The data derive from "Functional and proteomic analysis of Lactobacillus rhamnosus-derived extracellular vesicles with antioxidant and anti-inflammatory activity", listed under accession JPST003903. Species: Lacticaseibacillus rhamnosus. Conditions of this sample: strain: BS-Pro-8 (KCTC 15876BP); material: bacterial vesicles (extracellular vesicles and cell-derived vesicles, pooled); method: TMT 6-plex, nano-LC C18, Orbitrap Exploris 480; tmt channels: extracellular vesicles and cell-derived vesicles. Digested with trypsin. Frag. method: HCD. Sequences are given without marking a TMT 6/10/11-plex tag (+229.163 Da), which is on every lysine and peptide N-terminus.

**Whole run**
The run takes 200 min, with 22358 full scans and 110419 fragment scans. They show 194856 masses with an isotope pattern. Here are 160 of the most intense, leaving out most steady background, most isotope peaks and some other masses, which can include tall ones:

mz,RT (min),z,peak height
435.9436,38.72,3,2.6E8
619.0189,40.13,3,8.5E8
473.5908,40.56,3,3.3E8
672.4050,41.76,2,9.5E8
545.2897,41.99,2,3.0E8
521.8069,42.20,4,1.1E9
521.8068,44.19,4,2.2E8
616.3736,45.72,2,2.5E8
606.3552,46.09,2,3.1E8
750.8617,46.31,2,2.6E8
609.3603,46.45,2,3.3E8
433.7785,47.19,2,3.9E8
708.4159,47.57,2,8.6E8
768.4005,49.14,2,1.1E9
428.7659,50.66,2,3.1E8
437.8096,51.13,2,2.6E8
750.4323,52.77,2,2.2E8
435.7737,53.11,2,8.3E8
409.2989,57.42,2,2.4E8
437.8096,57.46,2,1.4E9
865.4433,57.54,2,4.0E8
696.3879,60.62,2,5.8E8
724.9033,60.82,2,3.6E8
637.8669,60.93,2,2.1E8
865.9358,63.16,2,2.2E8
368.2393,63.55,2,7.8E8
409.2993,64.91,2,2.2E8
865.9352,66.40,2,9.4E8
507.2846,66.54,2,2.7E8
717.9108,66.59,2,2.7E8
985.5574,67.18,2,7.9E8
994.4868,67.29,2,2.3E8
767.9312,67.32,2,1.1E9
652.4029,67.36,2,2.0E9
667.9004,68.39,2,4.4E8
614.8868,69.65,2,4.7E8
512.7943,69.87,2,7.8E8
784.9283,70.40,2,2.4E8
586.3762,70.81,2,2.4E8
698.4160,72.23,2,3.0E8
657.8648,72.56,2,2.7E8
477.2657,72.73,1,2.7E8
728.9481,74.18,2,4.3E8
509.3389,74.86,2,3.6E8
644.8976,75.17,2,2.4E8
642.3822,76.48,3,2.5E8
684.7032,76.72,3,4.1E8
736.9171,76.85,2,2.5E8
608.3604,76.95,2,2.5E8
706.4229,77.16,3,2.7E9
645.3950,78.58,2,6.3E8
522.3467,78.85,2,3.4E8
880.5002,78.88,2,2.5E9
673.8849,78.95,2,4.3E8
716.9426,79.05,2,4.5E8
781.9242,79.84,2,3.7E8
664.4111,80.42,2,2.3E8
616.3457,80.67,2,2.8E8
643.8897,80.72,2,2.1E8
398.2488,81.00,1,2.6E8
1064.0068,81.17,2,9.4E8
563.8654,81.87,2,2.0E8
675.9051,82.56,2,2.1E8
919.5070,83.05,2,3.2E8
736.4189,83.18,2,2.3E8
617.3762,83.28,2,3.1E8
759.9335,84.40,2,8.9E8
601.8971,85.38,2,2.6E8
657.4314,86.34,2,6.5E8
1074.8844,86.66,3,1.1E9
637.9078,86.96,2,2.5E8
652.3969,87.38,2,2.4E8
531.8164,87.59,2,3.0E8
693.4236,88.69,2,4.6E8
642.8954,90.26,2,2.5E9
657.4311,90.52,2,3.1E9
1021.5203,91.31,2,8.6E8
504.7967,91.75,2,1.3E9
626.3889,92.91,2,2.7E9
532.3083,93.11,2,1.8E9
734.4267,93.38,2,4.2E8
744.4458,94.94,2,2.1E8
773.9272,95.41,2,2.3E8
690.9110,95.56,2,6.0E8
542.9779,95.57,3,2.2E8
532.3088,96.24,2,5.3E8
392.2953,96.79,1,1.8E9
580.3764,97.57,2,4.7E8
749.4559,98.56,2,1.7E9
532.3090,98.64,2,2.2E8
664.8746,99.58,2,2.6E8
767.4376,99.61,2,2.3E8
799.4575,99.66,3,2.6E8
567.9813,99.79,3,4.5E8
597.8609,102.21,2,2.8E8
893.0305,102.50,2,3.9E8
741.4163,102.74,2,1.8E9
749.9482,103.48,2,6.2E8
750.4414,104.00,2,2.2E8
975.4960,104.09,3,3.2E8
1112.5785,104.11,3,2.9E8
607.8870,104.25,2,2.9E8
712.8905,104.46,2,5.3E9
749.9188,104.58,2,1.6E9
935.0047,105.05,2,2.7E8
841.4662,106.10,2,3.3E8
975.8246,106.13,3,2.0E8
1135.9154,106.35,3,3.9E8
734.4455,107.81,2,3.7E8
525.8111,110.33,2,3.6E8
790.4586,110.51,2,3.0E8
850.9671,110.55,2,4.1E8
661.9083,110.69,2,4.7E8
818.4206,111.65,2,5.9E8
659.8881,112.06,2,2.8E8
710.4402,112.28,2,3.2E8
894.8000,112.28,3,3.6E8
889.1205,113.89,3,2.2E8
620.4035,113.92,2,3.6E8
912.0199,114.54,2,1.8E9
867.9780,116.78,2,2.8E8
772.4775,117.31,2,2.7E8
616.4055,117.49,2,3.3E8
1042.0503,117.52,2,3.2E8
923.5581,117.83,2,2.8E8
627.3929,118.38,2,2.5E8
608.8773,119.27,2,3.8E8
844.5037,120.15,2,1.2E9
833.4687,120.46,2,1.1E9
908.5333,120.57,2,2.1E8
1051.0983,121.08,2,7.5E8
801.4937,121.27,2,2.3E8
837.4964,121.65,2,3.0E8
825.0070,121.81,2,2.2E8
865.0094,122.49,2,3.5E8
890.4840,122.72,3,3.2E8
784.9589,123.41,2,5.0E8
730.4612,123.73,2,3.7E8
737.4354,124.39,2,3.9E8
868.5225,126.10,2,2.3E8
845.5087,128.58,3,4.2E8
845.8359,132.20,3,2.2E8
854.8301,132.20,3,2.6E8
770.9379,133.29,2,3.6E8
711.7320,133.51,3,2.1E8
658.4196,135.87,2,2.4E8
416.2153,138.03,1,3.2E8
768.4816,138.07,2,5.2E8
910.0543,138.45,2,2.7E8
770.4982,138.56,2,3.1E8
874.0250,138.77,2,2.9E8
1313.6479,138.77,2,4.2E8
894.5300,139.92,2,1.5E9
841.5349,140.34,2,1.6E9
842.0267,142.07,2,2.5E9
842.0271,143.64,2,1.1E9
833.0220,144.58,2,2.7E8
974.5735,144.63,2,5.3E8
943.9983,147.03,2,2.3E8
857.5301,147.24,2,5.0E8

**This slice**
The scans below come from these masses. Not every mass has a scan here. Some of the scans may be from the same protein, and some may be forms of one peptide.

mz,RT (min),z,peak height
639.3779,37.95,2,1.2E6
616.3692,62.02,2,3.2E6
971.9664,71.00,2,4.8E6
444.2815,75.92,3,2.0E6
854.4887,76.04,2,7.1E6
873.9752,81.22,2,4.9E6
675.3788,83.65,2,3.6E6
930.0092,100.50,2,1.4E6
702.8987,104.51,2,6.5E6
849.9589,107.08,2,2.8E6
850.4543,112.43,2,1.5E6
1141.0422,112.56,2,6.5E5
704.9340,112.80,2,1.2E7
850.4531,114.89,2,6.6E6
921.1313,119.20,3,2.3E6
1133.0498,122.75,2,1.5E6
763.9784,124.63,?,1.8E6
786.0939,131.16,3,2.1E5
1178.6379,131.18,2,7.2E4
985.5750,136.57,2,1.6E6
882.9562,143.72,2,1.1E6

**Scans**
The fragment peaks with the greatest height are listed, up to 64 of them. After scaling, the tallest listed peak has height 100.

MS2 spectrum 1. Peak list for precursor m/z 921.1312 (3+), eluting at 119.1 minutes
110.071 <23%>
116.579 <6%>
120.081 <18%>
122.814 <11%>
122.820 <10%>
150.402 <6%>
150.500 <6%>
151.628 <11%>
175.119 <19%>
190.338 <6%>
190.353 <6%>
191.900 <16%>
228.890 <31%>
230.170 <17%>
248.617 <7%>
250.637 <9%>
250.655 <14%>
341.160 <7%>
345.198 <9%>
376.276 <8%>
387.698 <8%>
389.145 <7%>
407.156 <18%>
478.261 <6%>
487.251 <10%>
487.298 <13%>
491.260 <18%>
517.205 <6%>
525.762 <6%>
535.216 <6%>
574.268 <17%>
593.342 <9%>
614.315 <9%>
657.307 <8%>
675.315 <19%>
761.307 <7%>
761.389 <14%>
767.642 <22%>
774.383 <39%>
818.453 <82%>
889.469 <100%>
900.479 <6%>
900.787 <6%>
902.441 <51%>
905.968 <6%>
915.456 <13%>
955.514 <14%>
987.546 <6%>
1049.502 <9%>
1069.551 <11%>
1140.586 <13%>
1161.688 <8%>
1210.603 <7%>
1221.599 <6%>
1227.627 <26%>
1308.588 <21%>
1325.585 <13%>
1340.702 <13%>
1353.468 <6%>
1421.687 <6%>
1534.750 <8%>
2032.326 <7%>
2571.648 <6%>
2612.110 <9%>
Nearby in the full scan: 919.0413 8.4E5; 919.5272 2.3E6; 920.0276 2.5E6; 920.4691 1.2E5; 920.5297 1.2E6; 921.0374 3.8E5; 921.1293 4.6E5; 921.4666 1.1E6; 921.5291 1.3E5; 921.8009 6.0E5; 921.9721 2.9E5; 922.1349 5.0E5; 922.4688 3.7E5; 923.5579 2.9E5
Rank 1: DNDTVQFGSDLLSANHPQTVAFR
Probability: 0.99
From: LTA synthase family protein (CYJ91_14305, A0AAP8LUX8)
Peak identities: 175.119: y1 | 593.342: y5 | 818.453: y7 | 955.514: y8 | 478.261: y8^2 | 1069.551: y9 | 1140.586: y10 | 1227.627: y11 | 614.315: y11^2 | 1340.702: y12 | 345.198: b1 | 574.268: b3 | 675.315: b4 | 774.383: b5 | 902.441: b6 | 1049.502: b7 | 1308.588: b10 | 1421.687: b11 | 1534.750: b12 | 1210.603: y11-NH3 | 657.307: b4-H2O | 915.456: parent-NH3^3 | 407.156: internal-FGSD | 110.071: imm(H) | 120.081: imm(F) | 230.170: whole tag

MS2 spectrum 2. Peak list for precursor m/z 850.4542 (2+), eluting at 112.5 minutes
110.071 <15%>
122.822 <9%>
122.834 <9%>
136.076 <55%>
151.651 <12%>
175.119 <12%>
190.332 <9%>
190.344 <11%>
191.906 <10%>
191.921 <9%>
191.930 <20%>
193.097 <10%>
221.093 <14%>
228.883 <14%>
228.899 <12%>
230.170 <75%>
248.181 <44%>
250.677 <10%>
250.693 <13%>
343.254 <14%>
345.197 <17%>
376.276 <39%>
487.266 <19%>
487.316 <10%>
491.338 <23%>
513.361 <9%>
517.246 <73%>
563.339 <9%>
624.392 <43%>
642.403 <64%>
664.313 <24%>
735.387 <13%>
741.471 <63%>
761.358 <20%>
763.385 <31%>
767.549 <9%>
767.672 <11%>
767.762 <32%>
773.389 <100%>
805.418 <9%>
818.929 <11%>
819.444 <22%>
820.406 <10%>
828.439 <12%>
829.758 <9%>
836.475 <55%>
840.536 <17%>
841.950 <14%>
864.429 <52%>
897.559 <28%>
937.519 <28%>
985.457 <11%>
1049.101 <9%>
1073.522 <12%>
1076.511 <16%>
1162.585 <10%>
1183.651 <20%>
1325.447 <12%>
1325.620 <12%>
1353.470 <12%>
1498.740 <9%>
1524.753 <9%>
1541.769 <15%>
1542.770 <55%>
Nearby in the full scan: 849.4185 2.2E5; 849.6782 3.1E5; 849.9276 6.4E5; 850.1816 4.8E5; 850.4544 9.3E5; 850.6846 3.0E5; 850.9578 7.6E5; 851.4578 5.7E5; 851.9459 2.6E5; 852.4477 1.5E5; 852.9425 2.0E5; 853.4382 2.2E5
Rank 1: N[Deamidated]GDFVTPDFTK
Probability: 0.99
From: LTA synthase family protein (CYJ91_14305, A0AAP8LUX8)
Peak identities: 376.276: y1 | 624.392: y3 | 836.475: y5 | 937.519: y6 | 1183.651: y8 | 345.197: b1 | 517.246: b3 | 664.313: b4 | 763.385: b5 | 864.429: b6 | 1076.511: b8 | 819.444: y5-NH3 | 735.387: a5 | 230.170: whole tag

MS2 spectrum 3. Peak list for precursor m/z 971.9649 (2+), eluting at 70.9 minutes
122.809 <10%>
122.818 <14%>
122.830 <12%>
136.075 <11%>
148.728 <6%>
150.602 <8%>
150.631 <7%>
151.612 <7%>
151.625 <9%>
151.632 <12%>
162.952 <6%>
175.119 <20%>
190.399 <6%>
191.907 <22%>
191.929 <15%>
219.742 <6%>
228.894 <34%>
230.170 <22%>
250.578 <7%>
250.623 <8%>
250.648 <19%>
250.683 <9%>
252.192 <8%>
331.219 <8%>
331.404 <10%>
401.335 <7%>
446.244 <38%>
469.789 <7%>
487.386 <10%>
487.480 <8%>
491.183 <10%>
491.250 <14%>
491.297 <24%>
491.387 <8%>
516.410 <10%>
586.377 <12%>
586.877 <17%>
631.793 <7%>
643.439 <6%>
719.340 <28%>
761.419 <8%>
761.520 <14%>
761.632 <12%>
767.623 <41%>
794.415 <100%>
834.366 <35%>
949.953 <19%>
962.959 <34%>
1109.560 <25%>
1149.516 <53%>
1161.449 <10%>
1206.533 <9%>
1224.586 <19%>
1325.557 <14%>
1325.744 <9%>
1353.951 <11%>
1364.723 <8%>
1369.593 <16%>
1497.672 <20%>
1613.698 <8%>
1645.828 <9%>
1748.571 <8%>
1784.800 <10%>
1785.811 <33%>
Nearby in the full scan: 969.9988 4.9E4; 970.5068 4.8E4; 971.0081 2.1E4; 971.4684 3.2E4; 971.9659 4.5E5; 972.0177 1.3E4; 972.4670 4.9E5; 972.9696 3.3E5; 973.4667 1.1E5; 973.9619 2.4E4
Rank 1: TDTGDDTVDGYVQTAR
Probability: 0.99
From: LTA synthase family protein (CYJ91_14305, A0AAP8LUX8)
Peak identities: 175.119: y1 | 794.415: y7 | 1109.560: y10 | 1224.586: y11 | 1497.672: y14 | 331.219: b1 | 446.244: b2 | 719.340: b5 | 834.366: b6 | 1149.516: b9 | 1206.533: b10 | 1369.593: b11 | 962.959: parent-H2O^2 | 136.075: imm(Y) | 230.170: whole tag

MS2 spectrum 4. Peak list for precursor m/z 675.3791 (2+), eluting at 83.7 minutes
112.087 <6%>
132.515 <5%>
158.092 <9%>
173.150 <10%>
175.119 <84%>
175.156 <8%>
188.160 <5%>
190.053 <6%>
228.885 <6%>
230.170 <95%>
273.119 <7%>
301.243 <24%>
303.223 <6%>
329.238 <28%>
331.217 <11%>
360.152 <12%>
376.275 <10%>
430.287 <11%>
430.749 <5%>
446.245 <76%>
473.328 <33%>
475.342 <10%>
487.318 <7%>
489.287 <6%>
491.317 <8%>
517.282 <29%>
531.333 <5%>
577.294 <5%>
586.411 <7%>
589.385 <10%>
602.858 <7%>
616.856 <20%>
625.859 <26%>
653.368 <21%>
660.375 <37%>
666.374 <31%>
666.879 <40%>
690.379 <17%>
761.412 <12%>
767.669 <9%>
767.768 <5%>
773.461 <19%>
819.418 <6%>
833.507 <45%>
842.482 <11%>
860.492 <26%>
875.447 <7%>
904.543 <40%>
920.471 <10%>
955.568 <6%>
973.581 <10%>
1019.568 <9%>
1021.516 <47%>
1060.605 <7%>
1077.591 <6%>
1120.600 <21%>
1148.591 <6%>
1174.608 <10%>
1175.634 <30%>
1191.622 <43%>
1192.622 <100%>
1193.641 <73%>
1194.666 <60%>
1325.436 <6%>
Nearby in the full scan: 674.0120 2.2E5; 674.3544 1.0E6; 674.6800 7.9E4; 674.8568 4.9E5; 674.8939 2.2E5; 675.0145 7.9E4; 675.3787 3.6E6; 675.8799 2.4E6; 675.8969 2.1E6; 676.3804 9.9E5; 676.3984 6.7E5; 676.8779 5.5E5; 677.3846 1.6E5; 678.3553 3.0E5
Rank 1: VTTELSLSDR
Probability: 0.99
From: LTA synthase family protein (CYJ91_14305, A0AAP8LUX8)
Peak identities: 175.119: y1 | 577.294: y5 | 690.379: y6 | 819.418: y7 | 920.471: y8 | 1021.516: y9 | 329.238: b1 | 430.287: b2 | 531.333: b3 | 660.375: b4 | 773.461: b5 | 860.492: b6 | 973.581: b7 | 1060.605: b8 | 1175.634: b9 | 158.092: y1-NH3 | 273.119: y2-NH3 | 360.152: y3-NH3 | 842.482: b6-H2O | 955.568: b7-H2O | 301.243: a1 | 666.374: parent-H2O^2 | 112.087: imm(R-NH3) | 230.170: whole tag | 666.879: parent-H2O^2+i

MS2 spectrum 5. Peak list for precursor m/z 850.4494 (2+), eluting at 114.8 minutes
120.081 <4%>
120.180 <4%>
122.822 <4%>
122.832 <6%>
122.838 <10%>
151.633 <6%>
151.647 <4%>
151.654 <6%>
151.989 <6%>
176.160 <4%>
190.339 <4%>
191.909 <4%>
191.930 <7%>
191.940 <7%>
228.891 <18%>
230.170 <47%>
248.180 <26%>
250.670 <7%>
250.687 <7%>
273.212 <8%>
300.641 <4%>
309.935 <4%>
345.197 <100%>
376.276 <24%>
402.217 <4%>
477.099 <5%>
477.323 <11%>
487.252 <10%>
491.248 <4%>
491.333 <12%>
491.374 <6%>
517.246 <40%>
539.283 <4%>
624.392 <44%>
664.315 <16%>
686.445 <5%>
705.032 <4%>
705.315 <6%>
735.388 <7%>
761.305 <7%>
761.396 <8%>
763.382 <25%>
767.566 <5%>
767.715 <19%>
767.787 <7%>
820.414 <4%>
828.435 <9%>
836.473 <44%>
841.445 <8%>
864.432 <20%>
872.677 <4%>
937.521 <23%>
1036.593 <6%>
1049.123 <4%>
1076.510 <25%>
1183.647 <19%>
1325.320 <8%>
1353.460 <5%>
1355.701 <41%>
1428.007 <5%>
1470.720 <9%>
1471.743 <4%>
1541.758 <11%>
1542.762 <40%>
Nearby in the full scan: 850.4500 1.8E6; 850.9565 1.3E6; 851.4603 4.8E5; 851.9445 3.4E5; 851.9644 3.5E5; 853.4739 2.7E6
Same precursor as scan 2, but 2 min later. The peaks in common include scan 2's b5, b6, b8, y1, y3, y5, y6 and y8.
Rank 1: N[Deamidated]GDFVTPDFTK
Probability: 0.99
From: LTA synthase family protein (CYJ91_14305, A0AAP8LUX8)
Peak identities: 376.276: y1 | 477.323: y2 | 624.392: y3 | 836.473: y5 | 937.521: y6 | 1036.593: y7 | 1183.647: y8 | 1355.701: y10 | 345.197: b1 | 402.217: b2 | 517.246: b3 | 664.315: b4 | 763.382: b5 | 864.432: b6 | 1076.510: b8 | 735.388: a5 | 841.445: parent-H2O^2 | 120.081: imm(F) | 230.170: whole tag

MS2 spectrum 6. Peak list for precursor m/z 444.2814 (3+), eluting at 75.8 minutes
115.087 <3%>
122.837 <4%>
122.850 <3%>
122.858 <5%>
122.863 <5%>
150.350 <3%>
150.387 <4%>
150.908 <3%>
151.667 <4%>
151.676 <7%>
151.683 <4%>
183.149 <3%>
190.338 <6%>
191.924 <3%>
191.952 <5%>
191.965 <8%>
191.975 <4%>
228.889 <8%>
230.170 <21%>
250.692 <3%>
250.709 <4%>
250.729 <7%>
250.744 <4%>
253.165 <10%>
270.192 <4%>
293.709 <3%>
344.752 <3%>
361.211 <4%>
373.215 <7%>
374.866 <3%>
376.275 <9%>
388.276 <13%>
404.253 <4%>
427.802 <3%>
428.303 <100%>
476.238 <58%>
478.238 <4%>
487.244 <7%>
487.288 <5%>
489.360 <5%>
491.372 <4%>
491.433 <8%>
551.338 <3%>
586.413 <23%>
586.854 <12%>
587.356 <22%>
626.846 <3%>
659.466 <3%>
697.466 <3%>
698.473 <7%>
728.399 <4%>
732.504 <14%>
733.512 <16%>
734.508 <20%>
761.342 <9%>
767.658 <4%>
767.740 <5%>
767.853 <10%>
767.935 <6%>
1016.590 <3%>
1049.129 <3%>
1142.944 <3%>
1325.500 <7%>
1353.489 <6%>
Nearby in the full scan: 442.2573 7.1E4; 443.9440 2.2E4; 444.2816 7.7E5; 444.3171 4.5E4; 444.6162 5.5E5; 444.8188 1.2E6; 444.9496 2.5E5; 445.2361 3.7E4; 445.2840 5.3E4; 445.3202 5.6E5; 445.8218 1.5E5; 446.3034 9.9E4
Rank 1: MDIRPIK
Probability: 0.95
From: LTA synthase family protein (CYJ91_14305, A0AAP8LUX8)
Peak identities: 376.275: y1 | 489.360: y2 | 586.413: y3 | 293.709: y3^2 | 428.303: y5^2 | 361.211: b1 | 476.238: b2 | 373.215: b4^2 | 728.399: b4-NH3 | 230.170: whole tag

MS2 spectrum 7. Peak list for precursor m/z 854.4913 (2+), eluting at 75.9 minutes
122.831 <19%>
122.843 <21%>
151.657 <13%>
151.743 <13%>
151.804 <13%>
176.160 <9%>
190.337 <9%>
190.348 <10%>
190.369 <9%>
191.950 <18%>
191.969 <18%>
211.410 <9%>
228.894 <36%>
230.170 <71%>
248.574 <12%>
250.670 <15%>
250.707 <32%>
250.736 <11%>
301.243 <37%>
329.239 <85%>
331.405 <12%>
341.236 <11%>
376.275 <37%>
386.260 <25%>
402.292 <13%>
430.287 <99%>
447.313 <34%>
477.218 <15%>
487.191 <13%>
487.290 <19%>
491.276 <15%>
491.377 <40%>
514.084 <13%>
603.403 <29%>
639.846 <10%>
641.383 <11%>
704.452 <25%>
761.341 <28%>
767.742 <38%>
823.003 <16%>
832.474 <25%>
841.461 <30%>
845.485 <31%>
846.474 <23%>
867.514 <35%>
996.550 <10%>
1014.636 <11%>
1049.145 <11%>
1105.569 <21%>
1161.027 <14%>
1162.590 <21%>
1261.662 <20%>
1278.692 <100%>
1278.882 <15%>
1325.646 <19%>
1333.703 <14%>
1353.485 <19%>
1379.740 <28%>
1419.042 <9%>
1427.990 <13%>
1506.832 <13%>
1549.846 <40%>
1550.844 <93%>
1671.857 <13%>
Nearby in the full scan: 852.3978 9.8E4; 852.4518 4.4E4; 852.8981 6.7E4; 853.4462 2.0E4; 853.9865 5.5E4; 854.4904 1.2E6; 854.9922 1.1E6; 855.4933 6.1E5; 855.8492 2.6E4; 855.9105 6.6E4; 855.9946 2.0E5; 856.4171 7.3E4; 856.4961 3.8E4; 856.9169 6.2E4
Rank 1: VTPNAEYTGVAK
Probability: 0.99
From: LTA synthase family protein (CYJ91_14305, A0AAP8LUX8)
Peak identities: 376.275: y1 | 447.313: y2 | 603.403: y4 | 704.452: y5 | 867.514: y6 | 996.550: y7 | 1278.692: y10 | 639.846: y10^2 | 1379.740: y11 | 329.239: b1 | 430.287: b2 | 641.383: b4 | 841.461: b6 | 1105.569: b8 | 1162.590: b9 | 1261.662: b10 | 301.243: a1 | 402.292: a2 | 845.485: parent-H2O^2 | 230.170: whole tag

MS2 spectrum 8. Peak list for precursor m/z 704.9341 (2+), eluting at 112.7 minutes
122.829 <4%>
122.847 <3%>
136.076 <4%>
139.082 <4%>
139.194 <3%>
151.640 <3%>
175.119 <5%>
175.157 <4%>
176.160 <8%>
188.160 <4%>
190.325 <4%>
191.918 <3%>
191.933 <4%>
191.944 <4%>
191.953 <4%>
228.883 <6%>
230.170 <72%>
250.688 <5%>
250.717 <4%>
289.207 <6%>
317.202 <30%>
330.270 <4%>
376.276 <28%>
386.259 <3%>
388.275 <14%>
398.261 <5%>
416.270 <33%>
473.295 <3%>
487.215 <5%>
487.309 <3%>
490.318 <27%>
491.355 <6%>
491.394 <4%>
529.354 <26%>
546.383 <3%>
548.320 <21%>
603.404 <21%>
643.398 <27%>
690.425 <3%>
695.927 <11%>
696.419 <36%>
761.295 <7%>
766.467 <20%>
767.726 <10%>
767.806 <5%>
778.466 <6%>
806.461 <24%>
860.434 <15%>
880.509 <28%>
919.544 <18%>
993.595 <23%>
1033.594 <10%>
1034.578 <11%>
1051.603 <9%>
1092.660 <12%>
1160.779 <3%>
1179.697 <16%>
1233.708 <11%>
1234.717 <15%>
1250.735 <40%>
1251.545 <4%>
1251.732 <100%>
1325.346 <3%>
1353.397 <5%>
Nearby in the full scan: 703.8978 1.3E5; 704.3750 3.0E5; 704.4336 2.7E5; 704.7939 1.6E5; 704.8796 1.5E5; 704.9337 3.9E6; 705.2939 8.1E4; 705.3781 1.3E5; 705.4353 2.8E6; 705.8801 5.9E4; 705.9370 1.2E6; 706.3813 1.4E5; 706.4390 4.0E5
Rank 1: SVLNYLNK
Probability: 0.99
From: LTA synthase family protein (CYJ91_14305, A0AAP8LUX8)
Peak identities: 376.276: y1 | 490.318: y2 | 603.404: y3 | 766.467: y4 | 880.509: y5 | 993.595: y6 | 1092.660: y7 | 317.202: b1 | 416.270: b2 | 529.354: b3 | 643.398: b4 | 806.461: b5 | 919.544: b6 | 1033.594: b7 | 473.295: y2-NH3 | 398.261: b2-H2O | 289.207: a1 | 388.275: a2 | 778.466: a5 | 695.927: parent-H2O^2 | 696.419: parent-NH3^2 | 136.076: imm(Y) | 230.170: whole tag

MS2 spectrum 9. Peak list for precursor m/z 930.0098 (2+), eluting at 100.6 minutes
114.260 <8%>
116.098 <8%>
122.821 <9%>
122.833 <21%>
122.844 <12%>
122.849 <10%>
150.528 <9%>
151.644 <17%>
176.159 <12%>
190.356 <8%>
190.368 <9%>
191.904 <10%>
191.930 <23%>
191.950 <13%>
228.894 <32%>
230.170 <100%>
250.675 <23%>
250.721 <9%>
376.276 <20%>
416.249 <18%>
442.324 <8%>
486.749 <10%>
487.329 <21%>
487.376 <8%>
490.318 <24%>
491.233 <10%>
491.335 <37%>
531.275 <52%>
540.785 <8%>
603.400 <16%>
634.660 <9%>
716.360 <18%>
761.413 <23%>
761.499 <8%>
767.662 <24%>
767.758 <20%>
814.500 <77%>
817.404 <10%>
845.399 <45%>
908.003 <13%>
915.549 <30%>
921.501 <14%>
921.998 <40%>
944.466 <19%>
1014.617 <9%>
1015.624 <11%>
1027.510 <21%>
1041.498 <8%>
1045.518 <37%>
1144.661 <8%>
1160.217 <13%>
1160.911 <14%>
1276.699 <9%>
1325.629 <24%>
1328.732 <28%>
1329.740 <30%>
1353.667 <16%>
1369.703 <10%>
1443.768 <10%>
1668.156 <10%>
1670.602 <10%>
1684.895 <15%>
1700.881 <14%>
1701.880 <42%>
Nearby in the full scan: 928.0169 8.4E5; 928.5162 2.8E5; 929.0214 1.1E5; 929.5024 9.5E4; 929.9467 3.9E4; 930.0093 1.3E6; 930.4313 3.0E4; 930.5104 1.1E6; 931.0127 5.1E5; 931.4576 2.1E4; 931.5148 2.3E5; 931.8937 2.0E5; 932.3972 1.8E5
Rank 1: WDGQEVTPNLNK
Probability: 0.99
From: LTA synthase family protein (CYJ91_14305, A0AAP8LUX8)
Peak identities: 376.276: y1 | 490.318: y2 | 603.400: y3 | 814.500: y5 | 915.549: y6 | 1014.617: y7 | 1328.732: y10 | 1443.768: y11 | 416.249: b1 | 531.275: b2 | 716.360: b4 | 845.399: b5 | 944.466: b6 | 1045.518: b7 | 1369.703: b10 | 1027.510: b7-H2O | 817.404: a5 | 921.501: parent-NH3^2 | 230.170: whole tag | 1015.624: y7+i | 1329.740: y10+i

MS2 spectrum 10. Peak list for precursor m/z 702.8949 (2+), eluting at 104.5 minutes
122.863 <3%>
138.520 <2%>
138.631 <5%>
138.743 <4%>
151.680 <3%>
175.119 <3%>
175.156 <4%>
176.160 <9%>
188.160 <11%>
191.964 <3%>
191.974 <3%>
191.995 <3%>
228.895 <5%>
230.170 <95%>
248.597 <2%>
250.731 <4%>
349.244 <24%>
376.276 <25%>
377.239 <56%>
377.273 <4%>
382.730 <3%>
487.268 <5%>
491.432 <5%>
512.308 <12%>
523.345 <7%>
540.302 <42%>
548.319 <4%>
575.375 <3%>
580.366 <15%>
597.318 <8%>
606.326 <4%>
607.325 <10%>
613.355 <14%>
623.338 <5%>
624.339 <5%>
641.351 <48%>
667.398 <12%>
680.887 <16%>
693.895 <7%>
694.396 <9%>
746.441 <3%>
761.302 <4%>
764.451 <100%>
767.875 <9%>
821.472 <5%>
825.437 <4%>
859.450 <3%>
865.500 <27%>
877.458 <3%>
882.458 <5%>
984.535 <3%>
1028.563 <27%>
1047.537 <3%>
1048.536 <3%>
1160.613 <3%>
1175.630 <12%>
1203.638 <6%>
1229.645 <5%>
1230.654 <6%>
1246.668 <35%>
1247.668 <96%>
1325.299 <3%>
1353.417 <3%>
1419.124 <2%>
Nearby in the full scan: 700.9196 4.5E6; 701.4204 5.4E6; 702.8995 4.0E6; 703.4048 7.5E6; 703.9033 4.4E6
Rank 1: FYTPSGFK
Probability: 0.90
From: LTA synthase family protein (CYJ91_14305, A0AAP8LUX8)
Peak identities: 376.276: y1 | 523.345: y2 | 580.366: y3 | 667.398: y4 | 764.451: y5 | 382.730: y5^2 | 865.500: y6 | 1028.563: y7 | 377.239: b1 | 540.302: b2 | 641.351: b3 | 825.437: b5 | 882.458: b6 | 746.441: y5-H2O | 623.338: b3-H2O | 349.244: a1 | 512.308: a2 | 613.355: a3 | 693.895: parent-H2O^2 | 230.170: whole tag | 694.396: parent-H2O^2+i

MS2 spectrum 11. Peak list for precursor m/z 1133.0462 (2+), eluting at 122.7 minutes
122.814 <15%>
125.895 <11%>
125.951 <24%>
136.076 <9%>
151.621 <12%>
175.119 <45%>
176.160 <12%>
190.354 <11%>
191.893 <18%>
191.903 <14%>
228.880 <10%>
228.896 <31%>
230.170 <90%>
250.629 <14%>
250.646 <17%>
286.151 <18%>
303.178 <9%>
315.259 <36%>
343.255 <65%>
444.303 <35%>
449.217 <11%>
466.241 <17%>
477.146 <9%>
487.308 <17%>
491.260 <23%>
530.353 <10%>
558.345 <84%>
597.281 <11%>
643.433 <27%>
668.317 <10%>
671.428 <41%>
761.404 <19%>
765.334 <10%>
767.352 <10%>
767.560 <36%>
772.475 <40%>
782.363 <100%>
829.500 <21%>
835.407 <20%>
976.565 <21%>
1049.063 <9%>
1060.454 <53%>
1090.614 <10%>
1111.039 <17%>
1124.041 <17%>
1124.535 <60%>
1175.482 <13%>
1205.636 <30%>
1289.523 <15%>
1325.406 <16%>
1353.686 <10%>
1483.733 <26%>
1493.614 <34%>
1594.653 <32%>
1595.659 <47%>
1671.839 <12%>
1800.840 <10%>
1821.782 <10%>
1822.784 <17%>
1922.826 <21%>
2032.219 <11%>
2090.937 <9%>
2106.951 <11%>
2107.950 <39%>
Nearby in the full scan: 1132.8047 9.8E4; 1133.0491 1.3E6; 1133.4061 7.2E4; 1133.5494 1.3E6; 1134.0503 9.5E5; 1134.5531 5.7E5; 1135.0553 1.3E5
Rank 1: LTNITGFNDYDNAMYQR
Probability: 0.99
From: LTA synthase family protein (CYJ91_14305, A0AAP8LUX8)
Peak identities: 175.119: y1 | 303.178: y2 | 466.241: y3 | 597.281: y4 | 668.317: y5 | 782.363: y6 | 1060.454: y8 | 1175.482: y9 | 1289.523: y10 | 1493.614: y12 | 1594.653: y13 | 1821.782: y15 | 1922.826: y16 | 343.255: b1 | 444.303: b2 | 558.345: b3 | 671.428: b4 | 772.475: b5 | 829.500: b6 | 976.565: b7 | 1090.614: b8 | 1205.636: b9 | 1483.733: b11 | 286.151: y2-NH3 | 449.217: y3-NH3 | 765.334: y6-NH3 | 315.259: a1 | 530.353: a3 | 643.433: a4 | 1124.041: parent-H2O^2 | 1124.535: parent-NH3^2 | 136.076: imm(Y) | 230.170: whole tag | 1595.659: y13+i | 1822.784: y15+i

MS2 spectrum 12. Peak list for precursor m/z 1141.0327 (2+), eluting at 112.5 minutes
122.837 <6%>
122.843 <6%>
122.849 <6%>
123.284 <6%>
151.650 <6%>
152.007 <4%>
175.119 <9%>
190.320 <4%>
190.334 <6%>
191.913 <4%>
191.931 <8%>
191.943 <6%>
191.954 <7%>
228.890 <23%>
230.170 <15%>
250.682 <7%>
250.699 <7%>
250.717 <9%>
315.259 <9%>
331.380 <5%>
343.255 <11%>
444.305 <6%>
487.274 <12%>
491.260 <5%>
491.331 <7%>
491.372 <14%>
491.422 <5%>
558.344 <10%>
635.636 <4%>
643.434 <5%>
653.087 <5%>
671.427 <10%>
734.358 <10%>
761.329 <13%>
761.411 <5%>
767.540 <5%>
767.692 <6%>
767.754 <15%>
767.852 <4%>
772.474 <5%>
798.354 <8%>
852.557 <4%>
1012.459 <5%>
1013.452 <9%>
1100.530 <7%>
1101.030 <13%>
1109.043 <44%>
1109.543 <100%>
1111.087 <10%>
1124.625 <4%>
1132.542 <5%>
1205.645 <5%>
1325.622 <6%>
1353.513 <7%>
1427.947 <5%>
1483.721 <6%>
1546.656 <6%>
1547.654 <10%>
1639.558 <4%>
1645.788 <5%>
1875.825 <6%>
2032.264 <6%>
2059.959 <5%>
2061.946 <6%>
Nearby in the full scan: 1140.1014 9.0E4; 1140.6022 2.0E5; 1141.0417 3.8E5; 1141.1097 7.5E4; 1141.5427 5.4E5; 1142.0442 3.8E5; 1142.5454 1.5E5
Compared with scan 11, this peptide measures about 15.97 Da heavier. The peaks in common include scan 11's b1, b2, b3, b4, b5, b9, b11 and y1. Shifted by that mass: that scan's y6 to 798.354.
Rank 1: LTNITGFNDYDNAM[Oxidation]YQR
Probability: 0.90
From: LTA synthase family protein (CYJ91_14305, A0AAP8LUX8)
Peak identities: 175.119: y1 | 798.354: y6 | 343.255: b1 | 444.305: b2 | 558.344: b3 | 671.427: b4 | 772.474: b5 | 1205.645: b9 | 1483.721: b11 | 734.358: y6-CH4SO | 1546.656: y13-CH4SO | 315.259: a1 | 643.434: a4 | 1109.043: parent-CH4SO^2 | 1132.542: parent-NH3^2 | 230.170: whole tag | 1109.543: parent-CH4SO^2+i | 1547.654: y13-CH4SO+i

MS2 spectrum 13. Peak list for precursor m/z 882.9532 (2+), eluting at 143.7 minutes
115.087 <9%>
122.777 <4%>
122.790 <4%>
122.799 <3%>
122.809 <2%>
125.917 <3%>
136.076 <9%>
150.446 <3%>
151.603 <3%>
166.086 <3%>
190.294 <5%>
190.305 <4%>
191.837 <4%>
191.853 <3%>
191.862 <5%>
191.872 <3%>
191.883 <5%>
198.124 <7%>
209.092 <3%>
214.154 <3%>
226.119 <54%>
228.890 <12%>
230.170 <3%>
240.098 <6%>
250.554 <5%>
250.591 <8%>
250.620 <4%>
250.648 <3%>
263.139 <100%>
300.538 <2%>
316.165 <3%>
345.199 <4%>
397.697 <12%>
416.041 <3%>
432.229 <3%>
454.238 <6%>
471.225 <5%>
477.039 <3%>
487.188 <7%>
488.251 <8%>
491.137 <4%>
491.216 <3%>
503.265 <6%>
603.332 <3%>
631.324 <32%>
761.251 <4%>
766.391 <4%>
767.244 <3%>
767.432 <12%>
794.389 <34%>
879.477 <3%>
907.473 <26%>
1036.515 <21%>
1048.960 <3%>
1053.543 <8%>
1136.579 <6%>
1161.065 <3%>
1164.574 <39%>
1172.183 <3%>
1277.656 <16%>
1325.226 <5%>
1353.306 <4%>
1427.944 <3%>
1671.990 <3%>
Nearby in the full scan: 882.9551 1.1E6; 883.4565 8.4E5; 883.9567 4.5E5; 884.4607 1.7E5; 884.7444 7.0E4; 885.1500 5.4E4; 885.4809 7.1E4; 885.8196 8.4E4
Rank 1: DSAQYIEQLPQPF
Probability: 0.99
From: LTA synthase family protein (CYJ91_14305, A0AAP8LUX8)
Peak identities: 166.086: y1 | 263.139: y2 | 488.251: y4 | 345.199: b1 | 432.229: b2 | 503.265: b3 | 631.324: b4 | 794.389: b5 | 907.473: b6 | 1036.515: b7 | 1164.574: b8 | 1277.656: b9 | 471.225: y4-NH3 | 603.332: a4 | 766.391: a5 | 879.477: a6 | 1136.579: a8 | 198.124: internal-PQ-CO | 226.119: internal-PQ | 136.076: imm(Y) | 230.170: whole tag

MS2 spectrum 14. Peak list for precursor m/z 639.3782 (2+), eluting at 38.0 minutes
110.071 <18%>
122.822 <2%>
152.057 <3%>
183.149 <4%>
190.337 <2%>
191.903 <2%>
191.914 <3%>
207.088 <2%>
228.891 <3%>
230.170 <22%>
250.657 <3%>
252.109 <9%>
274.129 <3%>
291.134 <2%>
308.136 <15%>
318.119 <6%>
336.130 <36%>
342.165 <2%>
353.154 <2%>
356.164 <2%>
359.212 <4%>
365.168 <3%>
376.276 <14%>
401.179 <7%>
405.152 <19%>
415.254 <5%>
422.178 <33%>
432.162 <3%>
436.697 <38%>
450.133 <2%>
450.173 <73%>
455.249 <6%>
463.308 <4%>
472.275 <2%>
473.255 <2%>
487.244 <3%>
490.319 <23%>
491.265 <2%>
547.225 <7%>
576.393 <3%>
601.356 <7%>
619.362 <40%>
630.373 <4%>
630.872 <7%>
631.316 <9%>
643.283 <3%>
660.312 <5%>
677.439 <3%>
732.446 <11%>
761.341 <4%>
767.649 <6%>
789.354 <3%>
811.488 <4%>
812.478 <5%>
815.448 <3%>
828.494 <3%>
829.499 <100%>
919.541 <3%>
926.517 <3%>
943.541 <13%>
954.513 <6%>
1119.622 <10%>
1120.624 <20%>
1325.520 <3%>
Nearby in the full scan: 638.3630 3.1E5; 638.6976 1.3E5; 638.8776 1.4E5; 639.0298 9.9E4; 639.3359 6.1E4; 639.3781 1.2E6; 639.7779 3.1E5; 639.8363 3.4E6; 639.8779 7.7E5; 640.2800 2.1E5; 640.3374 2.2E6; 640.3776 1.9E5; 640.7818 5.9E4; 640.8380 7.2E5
Rank 1: ENQTISK
Probability: 0.90
From: LTA synthase family protein (CYJ91_14305, A0AAP8LUX8)
Peak identities: 376.276: y1 | 463.308: y2 | 576.393: y3 | 677.439: y4 | 919.541: y6 | 359.212: b1 | 473.255: b2 | 815.448: b5 | 455.249: b2-H2O | 630.373: parent-H2O^2 | 230.170: whole tag

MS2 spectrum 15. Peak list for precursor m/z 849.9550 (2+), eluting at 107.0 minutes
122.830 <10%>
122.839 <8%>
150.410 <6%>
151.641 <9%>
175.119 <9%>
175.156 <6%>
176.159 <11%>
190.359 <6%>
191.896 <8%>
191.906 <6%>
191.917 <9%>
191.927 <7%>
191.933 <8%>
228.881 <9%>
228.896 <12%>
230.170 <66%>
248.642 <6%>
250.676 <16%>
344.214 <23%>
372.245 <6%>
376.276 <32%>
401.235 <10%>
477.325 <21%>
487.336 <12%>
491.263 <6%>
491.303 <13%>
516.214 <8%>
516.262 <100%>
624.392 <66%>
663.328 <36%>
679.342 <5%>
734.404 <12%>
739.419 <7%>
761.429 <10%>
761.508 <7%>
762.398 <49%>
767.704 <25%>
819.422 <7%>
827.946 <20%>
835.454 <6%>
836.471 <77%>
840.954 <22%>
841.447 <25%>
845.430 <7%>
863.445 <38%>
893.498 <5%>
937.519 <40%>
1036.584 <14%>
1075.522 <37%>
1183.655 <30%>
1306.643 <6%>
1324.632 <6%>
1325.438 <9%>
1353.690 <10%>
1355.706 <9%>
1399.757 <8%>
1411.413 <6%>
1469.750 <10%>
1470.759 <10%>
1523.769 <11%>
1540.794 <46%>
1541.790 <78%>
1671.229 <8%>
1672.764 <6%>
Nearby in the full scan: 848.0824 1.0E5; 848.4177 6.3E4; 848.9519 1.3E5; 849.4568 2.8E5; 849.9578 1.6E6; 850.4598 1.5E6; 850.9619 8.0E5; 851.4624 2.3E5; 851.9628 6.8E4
Against scan 5, this peptide measures about 0.99 Da lighter. The peaks in common include scan 5's y1, y2, y3, y5, y6, y7, y8 and y10. Moved by the same mass: that scan's b1 to 344.214, b2 to 401.235, b3 to 516.262, b4 to 663.328, b5 to 762.398.
Rank 1: NGDFVTPDFTK
Probability: 0.90
From: LTA synthase family protein (CYJ91_14305, A0AAP8LUX8)
Peak identities: 376.276: y1 | 477.325: y2 | 624.392: y3 | 739.419: y4 | 836.471: y5 | 937.519: y6 | 1036.584: y7 | 1183.655: y8 | 1355.706: y10 | 344.214: b1 | 401.235: b2 | 516.262: b3 | 663.328: b4 | 762.398: b5 | 863.445: b6 | 1075.522: b8 | 845.430: b6-H2O | 734.404: a5 | 835.454: a6 | 840.954: parent-H2O^2 | 841.447: parent-NH3^2 | 230.170: whole tag

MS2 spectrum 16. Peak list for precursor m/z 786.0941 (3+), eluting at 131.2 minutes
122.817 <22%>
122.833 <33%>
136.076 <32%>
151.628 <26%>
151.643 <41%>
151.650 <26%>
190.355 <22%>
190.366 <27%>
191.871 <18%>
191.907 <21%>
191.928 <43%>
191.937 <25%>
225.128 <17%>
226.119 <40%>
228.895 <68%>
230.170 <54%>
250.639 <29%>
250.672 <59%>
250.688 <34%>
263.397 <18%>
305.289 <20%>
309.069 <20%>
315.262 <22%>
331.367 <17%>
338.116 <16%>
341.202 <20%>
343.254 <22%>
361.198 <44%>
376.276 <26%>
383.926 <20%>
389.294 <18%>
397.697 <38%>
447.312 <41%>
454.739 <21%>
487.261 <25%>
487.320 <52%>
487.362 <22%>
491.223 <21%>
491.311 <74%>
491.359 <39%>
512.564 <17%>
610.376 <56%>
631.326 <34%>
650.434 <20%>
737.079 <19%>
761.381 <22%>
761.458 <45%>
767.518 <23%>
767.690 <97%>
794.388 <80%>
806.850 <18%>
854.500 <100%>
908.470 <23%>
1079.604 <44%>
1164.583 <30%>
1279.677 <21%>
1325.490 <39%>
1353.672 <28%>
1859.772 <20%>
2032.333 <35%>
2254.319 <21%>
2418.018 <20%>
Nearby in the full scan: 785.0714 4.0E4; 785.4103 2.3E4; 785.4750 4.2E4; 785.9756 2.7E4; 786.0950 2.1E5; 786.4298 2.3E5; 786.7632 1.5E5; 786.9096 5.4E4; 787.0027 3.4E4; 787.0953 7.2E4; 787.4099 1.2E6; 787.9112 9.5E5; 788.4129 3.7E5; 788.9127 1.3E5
Against scan 13, the neutral mass is about 591.37 Da heavier. Recurring here: scan 13's b4, b5 and b8. Moved by the same mass: scan 13's y2 to 854.500 (y5 here), y4 to 1079.604 (y7 here).
Rank 1: DSAQYIEQLPQPFYAK
Probability: 0.99
From: LTA synthase family protein (CYJ91_14305, A0AAP8LUX8)
Peak identities: 376.276: y1 | 447.312: y2 | 610.376: y3 | 854.500: y5 | 1079.604: y7 | 631.326: b4 | 794.388: b5 | 1164.583: b8 | 136.076: imm(Y) | 230.170: whole tag

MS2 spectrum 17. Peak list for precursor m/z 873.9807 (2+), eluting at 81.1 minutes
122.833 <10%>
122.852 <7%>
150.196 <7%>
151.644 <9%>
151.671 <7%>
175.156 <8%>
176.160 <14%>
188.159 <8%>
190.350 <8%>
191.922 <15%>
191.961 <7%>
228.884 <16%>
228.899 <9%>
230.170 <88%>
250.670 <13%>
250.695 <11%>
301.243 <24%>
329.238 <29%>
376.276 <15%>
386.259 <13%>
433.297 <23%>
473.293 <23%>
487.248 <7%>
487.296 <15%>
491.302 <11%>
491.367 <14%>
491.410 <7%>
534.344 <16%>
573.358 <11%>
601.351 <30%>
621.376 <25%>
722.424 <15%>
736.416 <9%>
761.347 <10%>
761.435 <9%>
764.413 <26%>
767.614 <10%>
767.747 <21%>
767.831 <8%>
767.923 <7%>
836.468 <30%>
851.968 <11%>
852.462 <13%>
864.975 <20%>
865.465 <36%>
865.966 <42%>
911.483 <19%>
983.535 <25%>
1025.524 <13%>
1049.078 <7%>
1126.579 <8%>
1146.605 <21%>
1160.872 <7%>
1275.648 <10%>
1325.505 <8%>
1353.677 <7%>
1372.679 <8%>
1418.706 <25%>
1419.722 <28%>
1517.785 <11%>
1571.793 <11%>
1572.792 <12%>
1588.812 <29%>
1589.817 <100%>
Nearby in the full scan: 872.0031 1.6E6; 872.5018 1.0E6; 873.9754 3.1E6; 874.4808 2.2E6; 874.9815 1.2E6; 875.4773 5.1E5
Rank 1: VGSQYFNTSTGK
Probability: 0.99
From: LTA synthase family protein (CYJ91_14305, A0AAP8LUX8)
Peak identities: 376.276: y1 | 433.297: y2 | 534.344: y3 | 621.376: y4 | 722.424: y5 | 836.468: y6 | 983.535: y7 | 1146.605: y8 | 1418.706: y11 | 329.238: b1 | 386.259: b2 | 473.293: b3 | 601.351: b4 | 764.413: b5 | 911.483: b6 | 1025.524: b7 | 1126.579: b8 | 301.243: a1 | 573.358: a4 | 736.416: a5 | 864.975: parent-H2O^2 | 865.465: parent-NH3^2 | 230.170: whole tag | 865.966: parent-NH3^2+i

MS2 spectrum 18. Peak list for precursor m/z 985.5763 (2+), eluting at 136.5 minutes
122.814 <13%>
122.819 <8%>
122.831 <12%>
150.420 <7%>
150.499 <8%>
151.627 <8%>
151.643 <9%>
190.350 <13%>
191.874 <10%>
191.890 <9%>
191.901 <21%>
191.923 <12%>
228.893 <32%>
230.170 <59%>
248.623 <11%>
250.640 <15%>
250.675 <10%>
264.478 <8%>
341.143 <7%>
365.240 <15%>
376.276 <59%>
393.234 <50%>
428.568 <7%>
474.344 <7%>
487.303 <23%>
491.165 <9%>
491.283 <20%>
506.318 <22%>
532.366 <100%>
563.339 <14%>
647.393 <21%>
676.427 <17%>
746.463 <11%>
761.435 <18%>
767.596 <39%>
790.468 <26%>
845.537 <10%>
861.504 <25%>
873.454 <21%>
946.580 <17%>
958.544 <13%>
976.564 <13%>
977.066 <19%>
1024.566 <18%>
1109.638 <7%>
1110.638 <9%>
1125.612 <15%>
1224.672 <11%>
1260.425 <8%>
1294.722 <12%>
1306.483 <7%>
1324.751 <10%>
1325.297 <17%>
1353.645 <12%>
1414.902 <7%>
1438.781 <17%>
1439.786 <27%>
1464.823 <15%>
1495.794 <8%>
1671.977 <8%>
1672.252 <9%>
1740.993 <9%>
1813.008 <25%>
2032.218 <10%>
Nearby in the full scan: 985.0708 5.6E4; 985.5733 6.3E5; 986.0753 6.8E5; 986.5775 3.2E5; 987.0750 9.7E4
Rank 1: YLGLNAYTVVDGVK
Probability: 0.99
From: LTA synthase family protein (CYJ91_14305, A0AAP8LUX8)
Peak identities: 376.276: y1 | 532.366: y3 | 647.393: y4 | 746.463: y5 | 845.537: y6 | 946.580: y7 | 1109.638: y8 | 1294.722: y10 | 1464.823: y12 | 393.234: b1 | 506.318: b2 | 563.339: b3 | 676.427: b4 | 790.468: b5 | 861.504: b6 | 1024.566: b7 | 1125.612: b8 | 1438.781: b11 | 1495.794: b12 | 365.240: a1 | 976.564: parent-H2O^2 | 977.066: parent-NH3^2 | 230.170: whole tag | 1110.638: y8+i | 1439.786: b11+i

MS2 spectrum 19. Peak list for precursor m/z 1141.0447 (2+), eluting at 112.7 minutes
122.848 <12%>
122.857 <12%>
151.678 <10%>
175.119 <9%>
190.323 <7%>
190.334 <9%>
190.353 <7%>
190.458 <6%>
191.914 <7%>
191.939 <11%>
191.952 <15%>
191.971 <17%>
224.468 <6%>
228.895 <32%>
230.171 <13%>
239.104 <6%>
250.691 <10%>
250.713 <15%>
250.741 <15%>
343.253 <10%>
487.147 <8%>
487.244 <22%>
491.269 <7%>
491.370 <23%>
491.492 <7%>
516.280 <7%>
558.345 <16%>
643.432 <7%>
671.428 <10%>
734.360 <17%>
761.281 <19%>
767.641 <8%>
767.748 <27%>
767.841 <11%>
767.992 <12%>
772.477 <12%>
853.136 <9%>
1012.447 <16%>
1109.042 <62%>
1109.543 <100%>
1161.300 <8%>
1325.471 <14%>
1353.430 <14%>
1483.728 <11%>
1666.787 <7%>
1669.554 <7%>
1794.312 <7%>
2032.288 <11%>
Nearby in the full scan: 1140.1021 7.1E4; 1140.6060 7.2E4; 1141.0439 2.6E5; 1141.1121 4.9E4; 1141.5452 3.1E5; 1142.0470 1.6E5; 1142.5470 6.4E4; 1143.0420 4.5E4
The same precursor as scan 12 and at about the same time. Recurring here: that scan's b1, b3, b4, b5, b11 and y1.
Rank 1: LTNITGFNDYDNAM[Oxidation]YQR
Probability: 0.90
From: LTA synthase family protein (CYJ91_14305, A0AAP8LUX8)
Peak identities: 175.119: y1 | 343.253: b1 | 558.345: b3 | 671.428: b4 | 772.477: b5 | 1483.728: b11 | 734.360: y6-CH4SO | 1012.447: y8-CH4SO | 643.432: a4 | 1109.042: parent-CH4SO^2 | 230.171: whole tag | 1109.543: parent-CH4SO^2+i

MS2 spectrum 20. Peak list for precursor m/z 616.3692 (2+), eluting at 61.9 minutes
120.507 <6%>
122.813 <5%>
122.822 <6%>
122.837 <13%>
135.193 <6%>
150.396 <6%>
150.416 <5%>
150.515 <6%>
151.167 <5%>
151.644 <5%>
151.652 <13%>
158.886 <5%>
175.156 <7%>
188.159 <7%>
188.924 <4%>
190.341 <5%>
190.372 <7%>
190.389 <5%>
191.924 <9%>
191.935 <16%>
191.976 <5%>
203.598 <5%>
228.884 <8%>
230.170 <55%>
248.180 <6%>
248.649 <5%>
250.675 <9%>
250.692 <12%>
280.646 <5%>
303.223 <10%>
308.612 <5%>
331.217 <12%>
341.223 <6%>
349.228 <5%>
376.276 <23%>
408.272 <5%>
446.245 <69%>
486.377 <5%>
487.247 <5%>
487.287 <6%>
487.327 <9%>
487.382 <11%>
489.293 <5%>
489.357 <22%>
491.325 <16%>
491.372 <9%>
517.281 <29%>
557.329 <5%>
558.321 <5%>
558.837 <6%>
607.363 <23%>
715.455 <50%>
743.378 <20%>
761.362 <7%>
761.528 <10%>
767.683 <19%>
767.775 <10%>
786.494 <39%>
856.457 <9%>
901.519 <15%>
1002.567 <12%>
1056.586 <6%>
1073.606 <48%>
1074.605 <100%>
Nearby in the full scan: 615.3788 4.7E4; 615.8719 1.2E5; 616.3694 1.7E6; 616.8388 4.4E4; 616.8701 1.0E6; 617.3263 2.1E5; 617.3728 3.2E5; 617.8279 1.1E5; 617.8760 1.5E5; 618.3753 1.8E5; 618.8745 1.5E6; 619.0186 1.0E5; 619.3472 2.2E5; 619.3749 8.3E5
Rank 1: TDAPELK
Probability: 0.98
From: LTA synthase family protein (CYJ91_14305, A0AAP8LUX8)
Peak identities: 376.276: y1 | 489.357: y2 | 715.455: y4 | 786.494: y5 | 901.519: y6 | 331.217: b1 | 446.245: b2 | 517.281: b3 | 743.378: b5 | 856.457: b6 | 349.228: y4-H2O^2 | 303.223: a1 | 607.363: parent-H2O^2 | 230.170: whole tag

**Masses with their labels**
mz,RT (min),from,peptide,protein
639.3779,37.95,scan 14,ENQTISK,LTA synthase family protein (A0AAP8LUX8)
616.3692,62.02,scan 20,TDAPELK,LTA synthase family protein (A0AAP8LUX8)
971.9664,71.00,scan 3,TDTGDDTVDGYVQTAR,LTA synthase family protein (A0AAP8LUX8)
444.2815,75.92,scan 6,MDIRPIK,LTA synthase family protein (A0AAP8LUX8)
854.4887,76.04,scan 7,VTPNAEYTGVAK,LTA synthase family protein (A0AAP8LUX8)
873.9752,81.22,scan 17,VGSQYFNTSTGK,LTA synthase family protein (A0AAP8LUX8)
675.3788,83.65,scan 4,VTTELSLSDR,LTA synthase family protein (A0AAP8LUX8)
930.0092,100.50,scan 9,WDGQEVTPNLNK,LTA synthase family protein (A0AAP8LUX8)
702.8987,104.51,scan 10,FYTPSGFK,LTA synthase family protein (A0AAP8LUX8)
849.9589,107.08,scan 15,NGDFVTPDFTK,LTA synthase family protein (A0AAP8LUX8)
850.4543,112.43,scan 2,N[Deamidated]GDFVTPDFTK,LTA synthase family protein (A0AAP8LUX8)
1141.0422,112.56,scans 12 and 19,LTNITGFNDYDNAM[Oxidation]YQR,LTA synthase family protein (A0AAP8LUX8)
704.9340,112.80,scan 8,SVLNYLNK,LTA synthase family protein (A0AAP8LUX8)
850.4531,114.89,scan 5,N[Deamidated]GDFVTPDFTK,LTA synthase family protein (A0AAP8LUX8)
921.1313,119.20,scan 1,DNDTVQFGSDLLSANHPQTVAFR,LTA synthase family protein (A0AAP8LUX8)
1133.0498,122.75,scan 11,LTNITGFNDYDNAMYQR,LTA synthase family protein (A0AAP8LUX8)
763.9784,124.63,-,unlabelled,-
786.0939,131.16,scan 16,DSAQYIEQLPQPFYAK,LTA synthase family protein (A0AAP8LUX8)
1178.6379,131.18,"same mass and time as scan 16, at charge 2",DSAQYIEQLPQPFYAK,LTA synthase family protein (A0AAP8LUX8)
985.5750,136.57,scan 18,YLGLNAYTVVDGVK,LTA synthase family protein (A0AAP8LUX8)
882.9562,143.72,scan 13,DSAQYIEQLPQPF,LTA synthase family protein (A0AAP8LUX8)

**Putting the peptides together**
- Scans 1, 2, 3, 4, 5, 6, 7, 8, 9, 10, 11, 12, 13, 14, 15, 16, 17, 18, 19 and 20: 16 peptides of LTA synthase family protein (CYJ91_14305, A0AAP8LUX8). These scans cover residues 151-157, 199-212, 230-237, 240-251, 272-283, 399-414, 429-451, 495-511, 547-592, 612-621, 630-637 and 680-686 of its 697 residues.